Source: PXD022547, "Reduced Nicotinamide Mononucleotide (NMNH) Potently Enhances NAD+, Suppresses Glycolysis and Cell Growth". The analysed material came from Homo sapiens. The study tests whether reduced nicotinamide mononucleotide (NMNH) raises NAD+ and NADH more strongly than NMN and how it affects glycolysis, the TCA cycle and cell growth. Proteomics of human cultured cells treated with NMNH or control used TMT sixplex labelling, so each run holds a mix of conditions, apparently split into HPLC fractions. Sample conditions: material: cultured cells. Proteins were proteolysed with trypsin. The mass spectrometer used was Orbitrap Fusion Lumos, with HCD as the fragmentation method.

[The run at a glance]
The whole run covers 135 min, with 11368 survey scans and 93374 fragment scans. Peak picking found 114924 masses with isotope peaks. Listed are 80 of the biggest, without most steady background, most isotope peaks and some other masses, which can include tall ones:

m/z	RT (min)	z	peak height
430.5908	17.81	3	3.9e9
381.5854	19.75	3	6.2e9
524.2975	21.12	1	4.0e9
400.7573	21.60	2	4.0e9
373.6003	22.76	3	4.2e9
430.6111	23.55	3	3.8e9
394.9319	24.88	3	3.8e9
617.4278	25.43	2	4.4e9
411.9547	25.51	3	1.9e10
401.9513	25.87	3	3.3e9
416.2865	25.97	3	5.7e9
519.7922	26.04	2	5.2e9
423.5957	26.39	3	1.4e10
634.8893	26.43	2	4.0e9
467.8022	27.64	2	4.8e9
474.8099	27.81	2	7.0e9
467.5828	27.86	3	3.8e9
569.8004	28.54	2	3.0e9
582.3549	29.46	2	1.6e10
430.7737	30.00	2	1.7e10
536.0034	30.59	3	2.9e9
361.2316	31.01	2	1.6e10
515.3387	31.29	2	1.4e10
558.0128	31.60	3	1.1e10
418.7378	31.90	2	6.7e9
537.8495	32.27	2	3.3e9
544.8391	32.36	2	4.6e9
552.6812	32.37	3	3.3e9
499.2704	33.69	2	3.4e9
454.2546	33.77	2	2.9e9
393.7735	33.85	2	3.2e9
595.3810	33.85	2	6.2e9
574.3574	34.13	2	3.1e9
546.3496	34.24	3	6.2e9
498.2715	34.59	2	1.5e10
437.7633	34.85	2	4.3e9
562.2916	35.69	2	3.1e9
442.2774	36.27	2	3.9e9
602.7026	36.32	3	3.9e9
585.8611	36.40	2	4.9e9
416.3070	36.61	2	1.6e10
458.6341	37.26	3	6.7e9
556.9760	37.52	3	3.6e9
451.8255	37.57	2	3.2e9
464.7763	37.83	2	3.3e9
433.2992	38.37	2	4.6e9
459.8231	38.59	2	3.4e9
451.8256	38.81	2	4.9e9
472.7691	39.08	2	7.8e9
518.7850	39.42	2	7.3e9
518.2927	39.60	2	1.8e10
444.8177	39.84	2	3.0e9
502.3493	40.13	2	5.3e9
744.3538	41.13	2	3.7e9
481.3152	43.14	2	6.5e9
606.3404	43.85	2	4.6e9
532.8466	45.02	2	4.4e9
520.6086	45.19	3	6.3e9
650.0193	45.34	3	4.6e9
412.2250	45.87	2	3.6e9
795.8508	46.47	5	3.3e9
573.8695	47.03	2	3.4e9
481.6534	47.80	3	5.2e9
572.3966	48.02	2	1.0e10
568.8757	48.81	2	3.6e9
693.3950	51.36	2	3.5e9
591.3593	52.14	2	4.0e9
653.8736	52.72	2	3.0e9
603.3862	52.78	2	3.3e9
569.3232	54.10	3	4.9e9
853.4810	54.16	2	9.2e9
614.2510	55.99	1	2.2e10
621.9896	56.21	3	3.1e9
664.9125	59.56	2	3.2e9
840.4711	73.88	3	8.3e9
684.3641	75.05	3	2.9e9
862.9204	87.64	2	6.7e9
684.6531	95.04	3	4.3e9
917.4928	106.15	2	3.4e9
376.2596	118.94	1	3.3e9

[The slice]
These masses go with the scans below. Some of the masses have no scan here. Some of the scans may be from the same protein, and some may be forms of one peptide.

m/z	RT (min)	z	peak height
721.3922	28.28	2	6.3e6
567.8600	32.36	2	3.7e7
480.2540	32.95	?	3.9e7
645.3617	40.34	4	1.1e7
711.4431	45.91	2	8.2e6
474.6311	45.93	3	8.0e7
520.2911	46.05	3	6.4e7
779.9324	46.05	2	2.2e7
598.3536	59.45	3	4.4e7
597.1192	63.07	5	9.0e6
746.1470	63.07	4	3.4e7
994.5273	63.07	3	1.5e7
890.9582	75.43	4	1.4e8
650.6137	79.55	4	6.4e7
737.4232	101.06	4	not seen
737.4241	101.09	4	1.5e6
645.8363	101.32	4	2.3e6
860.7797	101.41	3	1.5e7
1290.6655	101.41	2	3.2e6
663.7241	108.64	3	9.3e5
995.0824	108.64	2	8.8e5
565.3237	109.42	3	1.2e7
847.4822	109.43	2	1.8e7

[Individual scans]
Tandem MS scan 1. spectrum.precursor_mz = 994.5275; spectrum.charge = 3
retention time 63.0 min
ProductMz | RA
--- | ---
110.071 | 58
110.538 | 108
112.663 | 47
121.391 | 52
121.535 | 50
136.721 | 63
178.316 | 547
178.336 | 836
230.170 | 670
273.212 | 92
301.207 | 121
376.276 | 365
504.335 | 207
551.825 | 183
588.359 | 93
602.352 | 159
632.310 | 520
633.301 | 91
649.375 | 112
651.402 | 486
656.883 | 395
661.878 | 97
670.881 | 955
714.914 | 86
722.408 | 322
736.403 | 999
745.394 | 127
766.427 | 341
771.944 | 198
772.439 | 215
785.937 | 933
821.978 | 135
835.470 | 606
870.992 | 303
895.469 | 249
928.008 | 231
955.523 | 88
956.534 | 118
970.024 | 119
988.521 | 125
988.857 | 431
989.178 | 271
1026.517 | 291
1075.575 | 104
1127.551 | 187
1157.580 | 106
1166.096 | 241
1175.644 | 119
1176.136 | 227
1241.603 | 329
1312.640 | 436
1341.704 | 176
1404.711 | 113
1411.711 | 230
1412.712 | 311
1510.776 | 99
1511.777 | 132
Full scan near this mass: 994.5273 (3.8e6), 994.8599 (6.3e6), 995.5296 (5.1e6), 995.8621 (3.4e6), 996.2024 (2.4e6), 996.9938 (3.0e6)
Leading candidate: [TMT6plex]-ASEDLK[TMT6plex]THMVVANTMEDFQK[TMT6plex]
Match probability: 99%
Lower-ranked matches: -
From: Bifunctional glutamate/proline--tRNA ligase (EPRS1, P07814)
Peak labels:
y1 376.28
y2 504.34
y3 651.40
y4 766.43
y5 895.47
y6 1026.52
y7 1127.55
y8 1241.60
y9 1312.64
y10 1411.71
y11 1510.78
y16^2 1175.64
b1 301.21
b4 632.31
b5 745.39
b6^2 551.83
b7^2 602.35
b8^2 670.88
b9^2 736.40
b10^2 785.94
b11^2 835.47
b12^2 870.99
b13^2 928.01
b17^2 1166.10
b8-H2O^2 661.88
b14-NH3^2 970.02
b17-NH3^2 1157.58
a1 273.21
parent-H2O^3 988.52
parent-NH3^3 988.86
imm H 110.07
whole tag 230.17
y16^2 13C 1176.14
y10 13C 1412.71
y11 13C 1511.78

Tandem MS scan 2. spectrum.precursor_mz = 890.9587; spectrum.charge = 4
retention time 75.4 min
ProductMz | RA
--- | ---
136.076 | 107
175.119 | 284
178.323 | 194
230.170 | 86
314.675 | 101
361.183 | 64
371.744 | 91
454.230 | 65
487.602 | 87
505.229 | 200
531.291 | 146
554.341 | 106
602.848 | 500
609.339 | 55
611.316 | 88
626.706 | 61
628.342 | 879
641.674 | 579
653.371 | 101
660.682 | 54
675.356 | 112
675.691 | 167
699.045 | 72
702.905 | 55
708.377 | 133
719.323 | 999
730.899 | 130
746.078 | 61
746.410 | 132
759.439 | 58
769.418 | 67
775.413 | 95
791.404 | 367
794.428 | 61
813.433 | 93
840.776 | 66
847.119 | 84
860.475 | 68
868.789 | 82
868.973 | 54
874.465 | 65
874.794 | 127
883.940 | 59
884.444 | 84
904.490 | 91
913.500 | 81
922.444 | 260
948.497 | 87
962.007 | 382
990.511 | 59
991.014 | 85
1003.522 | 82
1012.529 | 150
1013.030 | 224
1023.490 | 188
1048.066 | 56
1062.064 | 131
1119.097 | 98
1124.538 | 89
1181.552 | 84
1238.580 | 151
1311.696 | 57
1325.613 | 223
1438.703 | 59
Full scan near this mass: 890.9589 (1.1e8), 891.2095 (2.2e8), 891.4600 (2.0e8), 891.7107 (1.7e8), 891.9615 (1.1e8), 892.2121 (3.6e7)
Leading candidate: none found

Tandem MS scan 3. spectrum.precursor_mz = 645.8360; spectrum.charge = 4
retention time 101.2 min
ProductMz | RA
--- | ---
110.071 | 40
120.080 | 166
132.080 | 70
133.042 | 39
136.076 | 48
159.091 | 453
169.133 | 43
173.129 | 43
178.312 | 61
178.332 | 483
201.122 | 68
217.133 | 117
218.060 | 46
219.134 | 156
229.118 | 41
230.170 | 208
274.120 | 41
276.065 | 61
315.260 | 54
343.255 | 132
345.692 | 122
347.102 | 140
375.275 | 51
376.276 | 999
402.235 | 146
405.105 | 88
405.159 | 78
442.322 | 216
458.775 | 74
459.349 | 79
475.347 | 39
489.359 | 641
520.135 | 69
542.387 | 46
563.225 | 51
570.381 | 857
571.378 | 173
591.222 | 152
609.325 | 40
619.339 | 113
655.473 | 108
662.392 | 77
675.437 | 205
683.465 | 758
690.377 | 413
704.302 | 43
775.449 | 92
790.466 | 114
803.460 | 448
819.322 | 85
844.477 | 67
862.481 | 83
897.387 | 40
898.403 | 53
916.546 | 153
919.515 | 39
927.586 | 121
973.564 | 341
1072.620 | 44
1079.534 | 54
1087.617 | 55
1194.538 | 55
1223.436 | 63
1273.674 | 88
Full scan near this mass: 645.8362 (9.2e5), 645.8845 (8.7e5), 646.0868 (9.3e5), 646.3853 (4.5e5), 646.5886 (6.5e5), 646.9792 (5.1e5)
Leading candidate: [TMT6plex]-IVQIPFC[Carbamidomethyl]GEIDC[Carbamidomethyl]EDWIK[TMT6plex]
Match probability: 99%
Lower-ranked matches: -
From: Bifunctional glutamate/proline--tRNA ligase (EPRS1, P07814)
Peak labels:
y1 376.28
y2 489.36
y3 675.44
y4 790.47
y5 919.52
y6 1079.53
b1 343.26
b2 442.32
b3 570.38
b4 683.47
b6 927.59
b7 1087.62
b9 1273.67
a1 315.26
a3 542.39
a4 655.47
internal-ID-CO 201.12
internal-C[Carbamidomethyl]G 218.06
internal-ID 229.12
internal-DC[Carbamidomethyl] 276.07
internal-C[Carbamidomethyl]GE 347.10
internal-DC[Carbamidomethyl]E 405.11
internal-PFC[Carbamidomethyl] 405.16
internal-DC[Carbamidomethyl]ED 520.14
internal-PFC[Carbamidomethyl]GE 591.22
internal-PFC[Carbamidomethyl]GEI 704.30
imm F 120.08
imm C(cam) 133.04
imm W 159.09
whole tag 230.17

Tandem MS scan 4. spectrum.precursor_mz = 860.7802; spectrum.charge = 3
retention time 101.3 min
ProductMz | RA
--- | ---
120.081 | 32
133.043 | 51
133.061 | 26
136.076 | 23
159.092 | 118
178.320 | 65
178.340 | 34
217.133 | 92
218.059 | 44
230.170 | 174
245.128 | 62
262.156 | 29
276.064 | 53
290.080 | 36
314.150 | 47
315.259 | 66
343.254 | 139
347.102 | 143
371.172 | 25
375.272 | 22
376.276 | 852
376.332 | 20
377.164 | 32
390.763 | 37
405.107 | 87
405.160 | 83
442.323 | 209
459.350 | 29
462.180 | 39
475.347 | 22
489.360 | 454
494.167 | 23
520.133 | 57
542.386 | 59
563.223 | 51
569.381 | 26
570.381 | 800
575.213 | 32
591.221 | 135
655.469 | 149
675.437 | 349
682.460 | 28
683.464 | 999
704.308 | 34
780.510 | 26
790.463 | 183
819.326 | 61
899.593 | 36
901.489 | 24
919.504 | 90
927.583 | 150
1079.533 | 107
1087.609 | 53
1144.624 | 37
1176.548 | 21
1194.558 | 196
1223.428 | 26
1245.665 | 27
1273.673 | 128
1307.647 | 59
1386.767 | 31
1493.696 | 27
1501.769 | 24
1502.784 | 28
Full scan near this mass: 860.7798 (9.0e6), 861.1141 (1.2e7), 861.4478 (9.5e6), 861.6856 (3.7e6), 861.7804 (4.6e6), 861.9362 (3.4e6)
Same neutral mass as scan 3, in a different charge state and at about the same time. Shared peaks include that scan's b7, b9, y1, y2, y3, y4, y5 and y6.
Leading candidate: [TMT6plex]-IVQIPFC[Carbamidomethyl]GEIDC[Carbamidomethyl]EDWIK[TMT6plex]
Match probability: 99%
Lower-ranked matches: -
From: Bifunctional glutamate/proline--tRNA ligase (EPRS1, P07814)
Peak labels:
y1 376.28
y2 489.36
y3 675.44
y4 790.46
y5 919.50
y6 1079.53
y7 1194.56
y8 1307.65
y10 1493.70
b1 343.25
b2 442.32
b3 570.38
b4 683.46
b5 780.51
b6 927.58
b7 1087.61
b8 1144.62
b9 1273.67
b10 1386.77
b11 1501.77
y5-H2O 901.49
y7-H2O 1176.55
a1 315.26
a3 542.39
a4 655.47
a6 899.59
internal-PF-CO 217.13
internal-C[Carbamidomethyl]G 218.06
internal-PF 245.13
internal-DC[Carbamidomethyl] 276.06
internal-C[Carbamidomethyl]E 290.08
internal-C[Carbamidomethyl]GE 347.10
internal-DC[Carbamidomethyl]E 405.11
internal-PFC[Carbamidomethyl] 405.16
internal-PFC[Carbamidomethyl]G 462.18
internal-FC[Carbamidomethyl]GE 494.17
internal-DC[Carbamidomethyl]ED 520.13
internal-PFC[Carbamidomethyl]GE 591.22
internal-PFC[Carbamidomethyl]GEI 704.31
imm F 120.08
imm C(cam) 133.04
imm W 159.09
whole tag 230.17
b11 13C 1502.78

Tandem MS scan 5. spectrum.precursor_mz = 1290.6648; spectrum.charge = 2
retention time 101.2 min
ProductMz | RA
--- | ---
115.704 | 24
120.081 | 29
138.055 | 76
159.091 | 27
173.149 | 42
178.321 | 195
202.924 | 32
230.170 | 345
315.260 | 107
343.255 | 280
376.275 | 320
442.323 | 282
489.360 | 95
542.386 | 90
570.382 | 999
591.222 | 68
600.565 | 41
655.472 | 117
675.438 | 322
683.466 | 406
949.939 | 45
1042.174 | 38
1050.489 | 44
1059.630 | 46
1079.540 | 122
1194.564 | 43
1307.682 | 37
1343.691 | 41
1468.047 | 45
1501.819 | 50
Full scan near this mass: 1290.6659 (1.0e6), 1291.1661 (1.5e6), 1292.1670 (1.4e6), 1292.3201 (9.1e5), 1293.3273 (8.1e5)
The same neutral mass as scan 3, at another charge and at about the same time. Recurring here: that scan's b1, b2, b3, b4, y1, y2, y3 and y6.
Leading candidate: [TMT6plex]-IVQIPFC[Carbamidomethyl]GEIDC[Carbamidomethyl]EDWIK[TMT6plex]
Match probability: 99%
Lower-ranked matches: -
From: Bifunctional glutamate/proline--tRNA ligase (EPRS1, P07814)
Peak labels:
y1 376.28
y2 489.36
y3 675.44
y6 1079.54
y7 1194.56
b1 343.26
b2 442.32
b3 570.38
b4 683.47
a1 315.26
a3 542.39
a4 655.47
internal-PFC[Carbamidomethyl]GE 591.22
imm F 120.08
imm W 159.09
whole tag 230.17

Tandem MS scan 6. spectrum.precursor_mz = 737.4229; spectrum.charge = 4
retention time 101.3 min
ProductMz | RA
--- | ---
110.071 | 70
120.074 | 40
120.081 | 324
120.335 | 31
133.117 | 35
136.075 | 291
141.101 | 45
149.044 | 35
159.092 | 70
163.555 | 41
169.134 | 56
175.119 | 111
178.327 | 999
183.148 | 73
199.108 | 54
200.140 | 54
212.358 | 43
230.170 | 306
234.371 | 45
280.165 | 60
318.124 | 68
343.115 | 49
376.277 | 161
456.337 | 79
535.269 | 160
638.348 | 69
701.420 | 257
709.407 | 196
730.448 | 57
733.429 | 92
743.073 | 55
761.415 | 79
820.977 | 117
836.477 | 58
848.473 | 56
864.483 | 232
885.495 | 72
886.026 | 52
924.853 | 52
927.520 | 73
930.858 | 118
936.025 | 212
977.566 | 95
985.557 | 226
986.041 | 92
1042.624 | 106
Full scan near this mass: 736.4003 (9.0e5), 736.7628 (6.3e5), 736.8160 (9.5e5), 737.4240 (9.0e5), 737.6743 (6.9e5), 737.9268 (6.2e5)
Leading candidate: [TMT6plex]-LIMNYLVTEGFK[TMT6plex]EAAEK[TMT6plex]FR
Match probability: 90%
Lower-ranked matches: -
From: Glucose-induced degradation protein 8 homolog (GID8, Q9NWU2)
Peak labels:
y1 175.12
y10^2 820.98
y11^2 885.50
y12^2 936.03
y13^2 985.56
b2 456.34
b4 701.42
b5 864.48
b6 977.57
b18^3 924.85
imm F 120.08
imm Y 136.08
whole tag 230.17

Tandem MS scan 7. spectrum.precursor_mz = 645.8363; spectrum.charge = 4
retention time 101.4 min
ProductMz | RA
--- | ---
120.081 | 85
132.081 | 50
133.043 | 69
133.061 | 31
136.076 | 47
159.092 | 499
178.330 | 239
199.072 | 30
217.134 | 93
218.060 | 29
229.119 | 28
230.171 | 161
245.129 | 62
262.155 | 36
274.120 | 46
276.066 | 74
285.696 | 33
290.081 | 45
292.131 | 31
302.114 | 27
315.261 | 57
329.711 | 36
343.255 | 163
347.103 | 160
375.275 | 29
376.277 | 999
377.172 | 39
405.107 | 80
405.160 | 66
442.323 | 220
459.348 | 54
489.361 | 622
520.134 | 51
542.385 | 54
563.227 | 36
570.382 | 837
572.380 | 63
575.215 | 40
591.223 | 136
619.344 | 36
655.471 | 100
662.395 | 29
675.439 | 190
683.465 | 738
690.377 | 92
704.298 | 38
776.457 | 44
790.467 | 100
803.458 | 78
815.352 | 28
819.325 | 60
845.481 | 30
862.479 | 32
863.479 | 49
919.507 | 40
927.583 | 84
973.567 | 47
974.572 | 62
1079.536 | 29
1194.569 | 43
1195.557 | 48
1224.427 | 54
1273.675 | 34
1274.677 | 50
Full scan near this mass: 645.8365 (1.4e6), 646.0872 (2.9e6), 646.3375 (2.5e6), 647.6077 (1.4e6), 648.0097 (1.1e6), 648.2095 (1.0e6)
The same neutral mass as scan 5, in a different charge state and at about the same time. Recurring here: scan 5's b2, b3, b4, y1, y2, y3, y6 and y7.
Leading candidate: [TMT6plex]-IVQIPFC[Carbamidomethyl]GEIDC[Carbamidomethyl]EDWIK[TMT6plex]
Match probability: 99%
Lower-ranked matches: -
From: Bifunctional glutamate/proline--tRNA ligase (EPRS1, P07814)
Peak labels:
y1 376.28
y2 489.36
y3 675.44
y4 790.47
y5 919.51
y6 1079.54
y7 1194.57
b1 343.26
b2 442.32
b3 570.38
b4 683.47
b6 927.58
b9 1273.68
y3-NH3^2 329.71
a1 315.26
a3 542.39
a4 655.47
internal-PF-CO 217.13
internal-C[Carbamidomethyl]G 218.06
internal-ID 229.12
internal-PF 245.13
internal-DW-CO 274.12
internal-DC[Carbamidomethyl] 276.07
internal-C[Carbamidomethyl]E 290.08
internal-DW 302.11
internal-C[Carbamidomethyl]GE 347.10
internal-DC[Carbamidomethyl]E 405.11
internal-PFC[Carbamidomethyl] 405.16
internal-DC[Carbamidomethyl]ED 520.13
internal-PFC[Carbamidomethyl]GE 591.22
imm F 120.08
imm C(cam) 133.04
imm W 159.09
whole tag 230.17
b9 13C 1274.68

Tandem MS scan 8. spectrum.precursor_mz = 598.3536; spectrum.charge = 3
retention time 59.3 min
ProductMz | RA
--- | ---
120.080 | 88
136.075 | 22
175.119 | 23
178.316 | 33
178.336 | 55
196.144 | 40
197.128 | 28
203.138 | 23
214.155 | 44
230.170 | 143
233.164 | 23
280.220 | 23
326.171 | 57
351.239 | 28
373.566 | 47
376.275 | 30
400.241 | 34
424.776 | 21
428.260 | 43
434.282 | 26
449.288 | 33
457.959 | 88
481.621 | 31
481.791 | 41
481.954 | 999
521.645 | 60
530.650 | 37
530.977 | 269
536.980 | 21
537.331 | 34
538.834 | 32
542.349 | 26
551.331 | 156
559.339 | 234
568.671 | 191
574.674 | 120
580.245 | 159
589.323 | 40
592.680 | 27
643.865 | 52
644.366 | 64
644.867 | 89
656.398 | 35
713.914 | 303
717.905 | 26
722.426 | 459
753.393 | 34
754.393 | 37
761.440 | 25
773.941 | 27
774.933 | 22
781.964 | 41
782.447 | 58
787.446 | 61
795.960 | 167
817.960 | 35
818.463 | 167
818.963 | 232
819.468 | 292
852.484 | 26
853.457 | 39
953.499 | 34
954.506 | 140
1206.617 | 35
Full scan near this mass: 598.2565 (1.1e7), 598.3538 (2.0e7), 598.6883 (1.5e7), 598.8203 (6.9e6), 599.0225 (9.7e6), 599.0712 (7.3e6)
Leading candidate: [TMT6plex]-K[TMT6plex]GGFNRPLDFIA
Match probability: 99%
Lower-ranked matches: -
From: U4/U6.U5 small nuclear ribonucleoprotein 27 kDa protein (SNRNP27, Q8WVK2)
Peak labels:
y2 203.14
y11 1206.62
b3^2 351.24
b4^2 424.78
b5^2 481.79
b9^2 722.43
b10^2 795.96
b6-NH3^2 551.33
b8-NH3^2 656.40
b9-NH3^2 713.91
b10-NH3^2 787.45
parent-NH3^3 592.68
internal-PLD 326.17
imm F 120.08
whole tag 230.17

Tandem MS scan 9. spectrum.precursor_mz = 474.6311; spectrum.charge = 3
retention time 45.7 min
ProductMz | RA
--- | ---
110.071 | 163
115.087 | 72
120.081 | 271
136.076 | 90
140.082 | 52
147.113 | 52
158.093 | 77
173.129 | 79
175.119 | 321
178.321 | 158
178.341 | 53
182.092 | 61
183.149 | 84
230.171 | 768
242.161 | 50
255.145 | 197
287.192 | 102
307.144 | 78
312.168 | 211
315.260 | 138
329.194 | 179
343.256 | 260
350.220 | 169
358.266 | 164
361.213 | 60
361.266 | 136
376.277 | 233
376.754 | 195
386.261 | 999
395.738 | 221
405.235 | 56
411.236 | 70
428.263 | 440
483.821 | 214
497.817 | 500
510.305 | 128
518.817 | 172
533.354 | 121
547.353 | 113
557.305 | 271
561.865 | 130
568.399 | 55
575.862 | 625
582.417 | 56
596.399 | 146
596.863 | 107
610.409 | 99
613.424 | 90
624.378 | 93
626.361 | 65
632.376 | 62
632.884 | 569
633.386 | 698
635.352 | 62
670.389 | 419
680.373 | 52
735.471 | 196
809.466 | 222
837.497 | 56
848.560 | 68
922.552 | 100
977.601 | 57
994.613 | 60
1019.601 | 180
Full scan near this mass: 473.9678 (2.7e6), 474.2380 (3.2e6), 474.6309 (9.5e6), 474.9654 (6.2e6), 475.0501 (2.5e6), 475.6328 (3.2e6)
Leading candidate: [TMT6plex]-GVPIRLEVGPR
Match probability: 99%
Lower-ranked matches: -
From: Bifunctional glutamate/proline--tRNA ligase (EPRS1, P07814)
Peak labels:
y1 175.12
y3 329.19
y4 428.26
y5 557.31
y6 670.39
y9^2 518.82
b1 287.19
b2 386.26
b4 596.40
b5^2 376.75
b7^2 497.82
b8^2 547.35
b9^2 575.86
y1-NH3 158.09
y2-NH3 255.15
y3-NH3 312.17
y4-NH3 411.24
y7-NH3 809.47
y7-NH3^2 405.24
y8-NH3 922.55
y9-NH3 1019.60
y9-NH3^2 510.31
b5-NH3 735.47
b6-NH3 848.56
b7-NH3 977.60
a2 358.27
a4 568.40
whole tag 230.17

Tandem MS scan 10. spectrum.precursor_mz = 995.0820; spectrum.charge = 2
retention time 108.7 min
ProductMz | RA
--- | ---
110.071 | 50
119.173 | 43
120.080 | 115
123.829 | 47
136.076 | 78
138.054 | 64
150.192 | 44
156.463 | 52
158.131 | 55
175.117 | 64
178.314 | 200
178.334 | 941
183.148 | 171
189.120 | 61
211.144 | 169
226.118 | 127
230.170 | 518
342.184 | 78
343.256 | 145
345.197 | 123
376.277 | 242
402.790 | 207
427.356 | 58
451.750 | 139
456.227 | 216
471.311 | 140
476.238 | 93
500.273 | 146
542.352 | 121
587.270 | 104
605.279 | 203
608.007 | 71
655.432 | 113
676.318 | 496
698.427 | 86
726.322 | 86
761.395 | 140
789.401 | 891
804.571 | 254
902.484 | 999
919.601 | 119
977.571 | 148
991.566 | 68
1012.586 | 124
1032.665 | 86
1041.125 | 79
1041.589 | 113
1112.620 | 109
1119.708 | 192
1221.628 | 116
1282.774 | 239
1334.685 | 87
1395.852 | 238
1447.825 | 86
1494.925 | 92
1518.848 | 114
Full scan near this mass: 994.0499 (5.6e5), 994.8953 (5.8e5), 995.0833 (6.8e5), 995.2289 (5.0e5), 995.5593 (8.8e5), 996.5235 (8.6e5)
Leading candidate: [TMT6plex]-LQAILEDIQVTLFTR
Match probability: 90%
Lower-ranked matches: -
From: Bifunctional glutamate/proline--tRNA ligase (EPRS1, P07814)
Peak labels:
y1 175.12
y8 977.57
y10 1221.63
y12 1447.83
y13 1518.85
b1 343.26
b2 471.31
b3 542.35
b4 655.43
b7 1012.59
imm F 120.08
whole tag 230.17
Looks chimeric with: [TMT6plex]-DMEALLPLMNMVIYSIDK[TMT6plex]AK[TMT6plex] (3+), giving y1 376.28, b2 476.24, b3 605.28, b4 676.32, b5 789.40, y3 804.57, b6 902.48, y4 919.60, b8 1112.62, y6 1119.71, y7 1282.77, y8 1395.85, y9 1494.93

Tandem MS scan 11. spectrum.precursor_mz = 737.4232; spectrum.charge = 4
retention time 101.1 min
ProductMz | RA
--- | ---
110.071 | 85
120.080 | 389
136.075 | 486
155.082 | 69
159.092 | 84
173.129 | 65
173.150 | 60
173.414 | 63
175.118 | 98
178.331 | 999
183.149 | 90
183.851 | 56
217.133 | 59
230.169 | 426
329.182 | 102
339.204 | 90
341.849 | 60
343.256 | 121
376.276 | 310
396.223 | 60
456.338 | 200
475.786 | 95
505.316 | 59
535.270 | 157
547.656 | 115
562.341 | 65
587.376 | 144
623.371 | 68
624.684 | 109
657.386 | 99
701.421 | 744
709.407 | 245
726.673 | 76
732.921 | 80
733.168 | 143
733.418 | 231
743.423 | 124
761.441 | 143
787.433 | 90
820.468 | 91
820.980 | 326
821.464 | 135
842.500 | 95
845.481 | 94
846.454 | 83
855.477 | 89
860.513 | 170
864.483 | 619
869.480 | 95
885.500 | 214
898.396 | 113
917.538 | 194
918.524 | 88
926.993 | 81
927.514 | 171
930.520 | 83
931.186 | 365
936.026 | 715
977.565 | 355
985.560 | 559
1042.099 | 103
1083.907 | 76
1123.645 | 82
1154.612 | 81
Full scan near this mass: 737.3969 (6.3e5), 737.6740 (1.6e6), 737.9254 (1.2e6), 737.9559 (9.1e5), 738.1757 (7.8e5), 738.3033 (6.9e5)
The same precursor as scan 6 and at about the same time. The peaks in common include scan 6's b4, b5, b6, y1, y10^2, y11^2, y12^2 and y13^2.
Leading candidate: [TMT6plex]-LIMNYLVTEGFK[TMT6plex]EAAEK[TMT6plex]FR
Match probability: 99%
Lower-ranked matches: -
From: Glucose-induced degradation protein 8 homolog (GID8, Q9NWU2)
Peak labels:
y1 175.12
y6^2 475.79
y10^2 820.98
y10^3 547.66
y11^2 885.50
y12^2 936.03
y13^2 985.56
y14^2 1042.10
y15^2 1123.65
y16^3 787.43
b1 343.26
b2 456.34
b3 587.38
b4 701.42
b5 864.48
b6 977.57
y12-NH3^2 927.51
parent-H2O^4 732.92
parent-NH3^4 733.17
imm F 120.08
imm Y 136.08
whole tag 230.17
parent-NH3^4 13C 733.42

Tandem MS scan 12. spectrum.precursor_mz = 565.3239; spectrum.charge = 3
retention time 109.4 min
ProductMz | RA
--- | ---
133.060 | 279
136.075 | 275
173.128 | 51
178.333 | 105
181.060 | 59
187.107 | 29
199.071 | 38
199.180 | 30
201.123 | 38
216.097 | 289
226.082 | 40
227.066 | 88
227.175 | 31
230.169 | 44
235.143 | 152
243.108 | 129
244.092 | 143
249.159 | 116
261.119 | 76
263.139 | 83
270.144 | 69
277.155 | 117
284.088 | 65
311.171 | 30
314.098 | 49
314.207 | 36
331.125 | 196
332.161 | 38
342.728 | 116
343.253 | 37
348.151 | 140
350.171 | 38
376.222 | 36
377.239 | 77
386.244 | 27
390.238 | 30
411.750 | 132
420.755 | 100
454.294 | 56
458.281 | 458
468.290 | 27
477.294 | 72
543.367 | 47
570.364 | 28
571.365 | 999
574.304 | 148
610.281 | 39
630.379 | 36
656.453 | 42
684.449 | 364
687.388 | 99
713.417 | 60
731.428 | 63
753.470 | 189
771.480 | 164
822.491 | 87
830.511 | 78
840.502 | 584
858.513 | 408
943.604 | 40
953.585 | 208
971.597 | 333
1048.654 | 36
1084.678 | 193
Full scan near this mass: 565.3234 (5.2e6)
Leading candidate: [TMT6plex]-IDLLSSLIYVSQN
Match probability: 99%
Lower-ranked matches: -
From: Receptor-interacting serine/threonine-protein kinase 1 (RIPK1, Q13546)
Peak labels:
y1 133.06
y2 261.12
y3 348.15
y5 610.28
b1 343.25
b2 458.28
b3 571.37
b4 684.45
b5 771.48
b6 858.51
b7 971.60
b8 1084.68
y2-H2O 243.11
y2-NH3 244.09
y3-NH3 331.13
b5-H2O 753.47
b6-H2O 840.50
b7-H2O 953.59
a3 543.37
a4 656.45
a7 943.60
internal-LS-CO 173.13
internal-VS 187.11
internal-LL-CO 199.18
internal-LS 201.12
internal-SQ 216.10
internal-LL 227.18
internal-YV-CO 235.14
internal-IY-CO 249.16
internal-YV 263.14
internal-IY 277.16
internal-LLS 314.21
internal-YVS-H2O 332.16
internal-YVS 350.17
internal-IYV 376.22
internal-LIY 390.24
imm Y 136.08
whole tag 230.17

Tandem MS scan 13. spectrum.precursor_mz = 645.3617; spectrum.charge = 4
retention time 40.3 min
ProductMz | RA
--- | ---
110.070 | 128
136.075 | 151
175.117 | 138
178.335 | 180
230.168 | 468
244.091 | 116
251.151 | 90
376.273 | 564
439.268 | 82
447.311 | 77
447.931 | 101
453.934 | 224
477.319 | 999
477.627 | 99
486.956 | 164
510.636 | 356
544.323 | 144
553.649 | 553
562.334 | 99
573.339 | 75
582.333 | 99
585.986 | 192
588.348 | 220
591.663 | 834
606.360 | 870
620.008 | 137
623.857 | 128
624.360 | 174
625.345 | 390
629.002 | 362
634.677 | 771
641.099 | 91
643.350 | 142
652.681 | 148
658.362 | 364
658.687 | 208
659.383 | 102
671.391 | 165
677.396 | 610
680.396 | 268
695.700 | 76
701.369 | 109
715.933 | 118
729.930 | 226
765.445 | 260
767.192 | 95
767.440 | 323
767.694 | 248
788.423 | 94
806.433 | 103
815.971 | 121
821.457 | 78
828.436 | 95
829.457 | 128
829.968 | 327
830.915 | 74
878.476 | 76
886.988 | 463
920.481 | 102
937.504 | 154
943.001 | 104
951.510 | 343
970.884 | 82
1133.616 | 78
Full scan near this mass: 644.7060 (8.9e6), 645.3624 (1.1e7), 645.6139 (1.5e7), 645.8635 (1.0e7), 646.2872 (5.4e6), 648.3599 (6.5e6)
Leading candidate: [TMT6plex]-RDTGEK[TMT6plex]LTVAENEAETK[TMT6plex]
Match probability: 98%
Lower-ranked matches: -
From: Bifunctional glutamate/proline--tRNA ligase (EPRS1, P07814)
Peak labels:
y1 376.27
y2 477.32
y3 606.36
y4 677.40
y5 806.43
y6 920.48
b2^2 251.15
b8^2 680.40
b8^3 453.93
b9^2 729.93
b9^3 486.96
b10^2 765.45
b10^3 510.64
b11^2 829.97
b11^3 553.65
b12^2 886.99
b12^3 591.66
b13^2 951.51
b13^3 634.68
b14^3 658.36
b15^3 701.37
y3-H2O 588.35
y4-H2O 659.38
y5-H2O 788.42
b8-H2O^2 671.39
b11-NH3^2 821.46
b12-NH3^2 878.48
b13-NH3^2 943.00
parent-NH3^4 641.10
internal-EN 244.09
internal-GEK[TMT6plex] 544.32
whole tag 230.17

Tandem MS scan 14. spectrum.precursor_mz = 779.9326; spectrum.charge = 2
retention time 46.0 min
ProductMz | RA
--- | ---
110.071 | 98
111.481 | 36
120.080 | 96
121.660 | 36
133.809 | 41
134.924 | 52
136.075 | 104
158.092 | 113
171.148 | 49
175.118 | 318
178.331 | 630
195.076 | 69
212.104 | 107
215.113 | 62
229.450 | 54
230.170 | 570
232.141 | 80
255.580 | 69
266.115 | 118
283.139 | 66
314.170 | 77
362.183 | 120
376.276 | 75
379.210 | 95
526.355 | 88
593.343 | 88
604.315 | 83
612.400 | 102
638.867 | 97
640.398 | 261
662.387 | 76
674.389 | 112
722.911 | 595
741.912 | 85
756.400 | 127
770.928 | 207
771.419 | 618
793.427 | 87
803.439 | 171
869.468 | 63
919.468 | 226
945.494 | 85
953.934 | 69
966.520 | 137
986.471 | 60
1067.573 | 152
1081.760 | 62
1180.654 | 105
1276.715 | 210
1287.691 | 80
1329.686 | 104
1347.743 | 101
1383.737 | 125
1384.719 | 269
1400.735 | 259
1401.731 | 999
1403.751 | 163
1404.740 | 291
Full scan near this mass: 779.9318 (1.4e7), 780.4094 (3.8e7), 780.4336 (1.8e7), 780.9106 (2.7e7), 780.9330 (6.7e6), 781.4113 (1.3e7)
Leading candidate: NPAK[TMT6plex]YYTLFGR
Match probability: 99%
Lower-ranked matches: -
From: Bifunctional glutamate/proline--tRNA ligase (EPRS1, P07814)
Peak labels:
y1 175.12
y2 232.14
y3 379.21
y5 593.34
y6 756.40
y7 919.47
y8 1276.72
y8^2 638.87
y9 1347.74
y9^2 674.39
y10^2 722.91
b2 212.10
b3 283.14
b4 640.40
b6 966.52
b7 1067.57
b8 1180.65
b10 1384.72
y1-NH3 158.09
y2-NH3 215.11
y3-NH3 362.18
b2-NH3 195.08
b3-NH3 266.12
a4 612.40
parent-H2O^2 770.93
parent-NH3^2 771.42
internal-PAK[TMT6plex] 526.36
imm F 120.08
imm Y 136.08
whole tag 230.17

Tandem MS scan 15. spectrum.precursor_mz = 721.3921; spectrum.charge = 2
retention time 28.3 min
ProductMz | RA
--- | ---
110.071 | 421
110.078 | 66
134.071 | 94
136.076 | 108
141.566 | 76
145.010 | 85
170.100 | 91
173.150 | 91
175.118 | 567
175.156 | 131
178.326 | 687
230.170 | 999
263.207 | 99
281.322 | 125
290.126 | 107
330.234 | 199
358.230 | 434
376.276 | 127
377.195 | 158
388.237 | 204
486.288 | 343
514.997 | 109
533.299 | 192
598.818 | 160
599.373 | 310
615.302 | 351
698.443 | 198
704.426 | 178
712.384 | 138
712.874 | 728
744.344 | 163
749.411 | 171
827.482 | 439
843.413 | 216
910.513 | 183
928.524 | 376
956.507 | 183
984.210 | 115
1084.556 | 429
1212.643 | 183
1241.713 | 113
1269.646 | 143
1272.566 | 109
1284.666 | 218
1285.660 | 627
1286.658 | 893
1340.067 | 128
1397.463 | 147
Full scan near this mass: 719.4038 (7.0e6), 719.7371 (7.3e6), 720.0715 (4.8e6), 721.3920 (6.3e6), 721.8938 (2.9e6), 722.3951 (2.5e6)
Leading candidate: [TMT6plex]-QQLVETHMAR
Match probability: 99%
Lower-ranked matches: -
From: Amyloid-beta precursor protein (APP, P05067)
Peak labels:
y1 175.12
y3 377.20
y5 615.30
y6 744.34
y7 843.41
y8 956.51
y9 1084.56
b1 358.23
b2 486.29
b3 599.37
b4 698.44
b5 827.48
b6 928.52
b7^2 533.30
b8^2 598.82
b6-H2O 910.51
a1 330.23
parent-H2O^2 712.38
parent-NH3^2 712.87
imm H 110.07
whole tag 230.17

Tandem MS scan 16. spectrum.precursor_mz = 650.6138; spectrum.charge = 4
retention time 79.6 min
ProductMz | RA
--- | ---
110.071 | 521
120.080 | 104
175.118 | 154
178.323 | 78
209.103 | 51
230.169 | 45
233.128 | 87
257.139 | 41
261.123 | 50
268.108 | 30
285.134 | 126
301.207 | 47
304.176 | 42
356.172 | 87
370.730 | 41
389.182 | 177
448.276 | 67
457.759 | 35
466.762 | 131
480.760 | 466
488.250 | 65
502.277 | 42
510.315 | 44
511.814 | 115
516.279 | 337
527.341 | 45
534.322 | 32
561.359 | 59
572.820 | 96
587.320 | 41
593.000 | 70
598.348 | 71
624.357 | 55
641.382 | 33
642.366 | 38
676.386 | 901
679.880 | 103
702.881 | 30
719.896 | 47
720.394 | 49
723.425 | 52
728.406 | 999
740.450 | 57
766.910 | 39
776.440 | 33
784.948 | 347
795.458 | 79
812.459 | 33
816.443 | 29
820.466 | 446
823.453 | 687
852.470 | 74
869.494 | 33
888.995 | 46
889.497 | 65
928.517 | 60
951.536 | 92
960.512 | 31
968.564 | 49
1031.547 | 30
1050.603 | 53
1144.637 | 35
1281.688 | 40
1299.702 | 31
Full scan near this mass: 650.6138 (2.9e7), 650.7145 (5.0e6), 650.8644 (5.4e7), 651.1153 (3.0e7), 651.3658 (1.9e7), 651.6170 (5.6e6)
Leading candidate: [TMT6plex]-AFLDFHALPYQVVEVNPVRR
Match probability: 99%
Lower-ranked matches: -
From: Prostaglandin E synthase 2 (PTGES2, Q9H7Z7)
Peak labels:
y1 175.12
y4 527.34
y5 641.38
y6 740.45
y6^2 370.73
y7 869.49
y8 968.56
y9^2 534.32
y10^2 598.35
y11^2 679.88
y12^2 728.41
y13^2 784.95
y14^2 820.47
y15^2 889.00
y15^3 593.00
b1 301.21
b2 448.28
b3 561.36
b4 676.39
b5 823.45
b6 960.51
b6^2 480.76
b7 1031.55
b7^2 516.28
b8 1144.64
b8^2 572.82
b10^2 702.88
b11^2 766.91
b12^2 816.44
y4-NH3 510.32
y5-NH3 624.36
y6-NH3 723.43
y7-NH3 852.47
y8-NH3 951.54
y9-NH3 1050.60
y12-NH3^2 719.90
y13-NH3^2 776.44
a5 795.46
internal-HA 209.10
internal-PY-CO 233.13
internal-FH-CO 257.14
internal-PY 261.12
internal-FH 285.13
internal-FHA 356.17
internal-PYQ 389.18
internal-PYQV 488.25
internal-PYQVV 587.32
imm H 110.07
imm F 120.08
whole tag 230.17
y12-NH3^2 13C 720.39
y15^2 13C 889.50

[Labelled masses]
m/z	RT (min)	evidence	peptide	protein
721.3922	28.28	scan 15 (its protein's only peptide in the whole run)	[TMT6plex]-QQLVETHMAR	APP (rests on one peptide)
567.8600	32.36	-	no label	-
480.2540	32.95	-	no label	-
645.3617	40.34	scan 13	[TMT6plex]-RDTGEK[TMT6plex]LTVAENEAETK[TMT6plex]	EPRS1
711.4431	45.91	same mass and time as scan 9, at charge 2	[TMT6plex]-GVPIRLEVGPR	EPRS1
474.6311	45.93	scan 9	[TMT6plex]-GVPIRLEVGPR	EPRS1
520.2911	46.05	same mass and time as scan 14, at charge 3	NPAK[TMT6plex]YYTLFGR	EPRS1
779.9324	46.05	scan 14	NPAK[TMT6plex]YYTLFGR	EPRS1
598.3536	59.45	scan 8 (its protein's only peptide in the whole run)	[TMT6plex]-K[TMT6plex]GGFNRPLDFIA	SNRNP27 (rests on one peptide)
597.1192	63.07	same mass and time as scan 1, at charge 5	[TMT6plex]-ASEDLK[TMT6plex]THMVVANTMEDFQK[TMT6plex]	EPRS1
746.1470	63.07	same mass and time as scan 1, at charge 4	[TMT6plex]-ASEDLK[TMT6plex]THMVVANTMEDFQK[TMT6plex]	EPRS1
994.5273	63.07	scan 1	[TMT6plex]-ASEDLK[TMT6plex]THMVVANTMEDFQK[TMT6plex]	EPRS1
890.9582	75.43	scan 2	no label	-
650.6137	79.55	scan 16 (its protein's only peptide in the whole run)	[TMT6plex]-AFLDFHALPYQVVEVNPVRR	PTGES2 (rests on one peptide)
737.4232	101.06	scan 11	[TMT6plex]-LIMNYLVTEGFK[TMT6plex]EAAEK[TMT6plex]FR	GID8
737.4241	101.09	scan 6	[TMT6plex]-LIMNYLVTEGFK[TMT6plex]EAAEK[TMT6plex]FR	GID8
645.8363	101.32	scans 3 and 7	[TMT6plex]-IVQIPFC[Carbamidomethyl]GEIDC[Carbamidomethyl]EDWIK[TMT6plex]	EPRS1
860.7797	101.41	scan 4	[TMT6plex]-IVQIPFC[Carbamidomethyl]GEIDC[Carbamidomethyl]EDWIK[TMT6plex]	EPRS1
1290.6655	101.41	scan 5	[TMT6plex]-IVQIPFC[Carbamidomethyl]GEIDC[Carbamidomethyl]EDWIK[TMT6plex]	EPRS1
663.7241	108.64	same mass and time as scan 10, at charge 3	[TMT6plex]-LQAILEDIQVTLFTR	EPRS1
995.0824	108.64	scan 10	[TMT6plex]-LQAILEDIQVTLFTR	EPRS1
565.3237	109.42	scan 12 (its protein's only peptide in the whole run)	[TMT6plex]-IDLLSSLIYVSQN	RIPK1 (rests on one peptide)
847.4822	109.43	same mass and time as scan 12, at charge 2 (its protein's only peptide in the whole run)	[TMT6plex]-IDLLSSLIYVSQN	RIPK1 (rests on one peptide)

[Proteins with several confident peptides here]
- Scans 1, 3, 4, 5, 7, 9, 10, 13 and 14: 6 peptides of Bifunctional glutamate/proline--tRNA ligase (EPRS1, P07814). These scans cover residues 1362-1372, 1384-1435, 1442-1458 and 1500-1510 of its 1512 residues.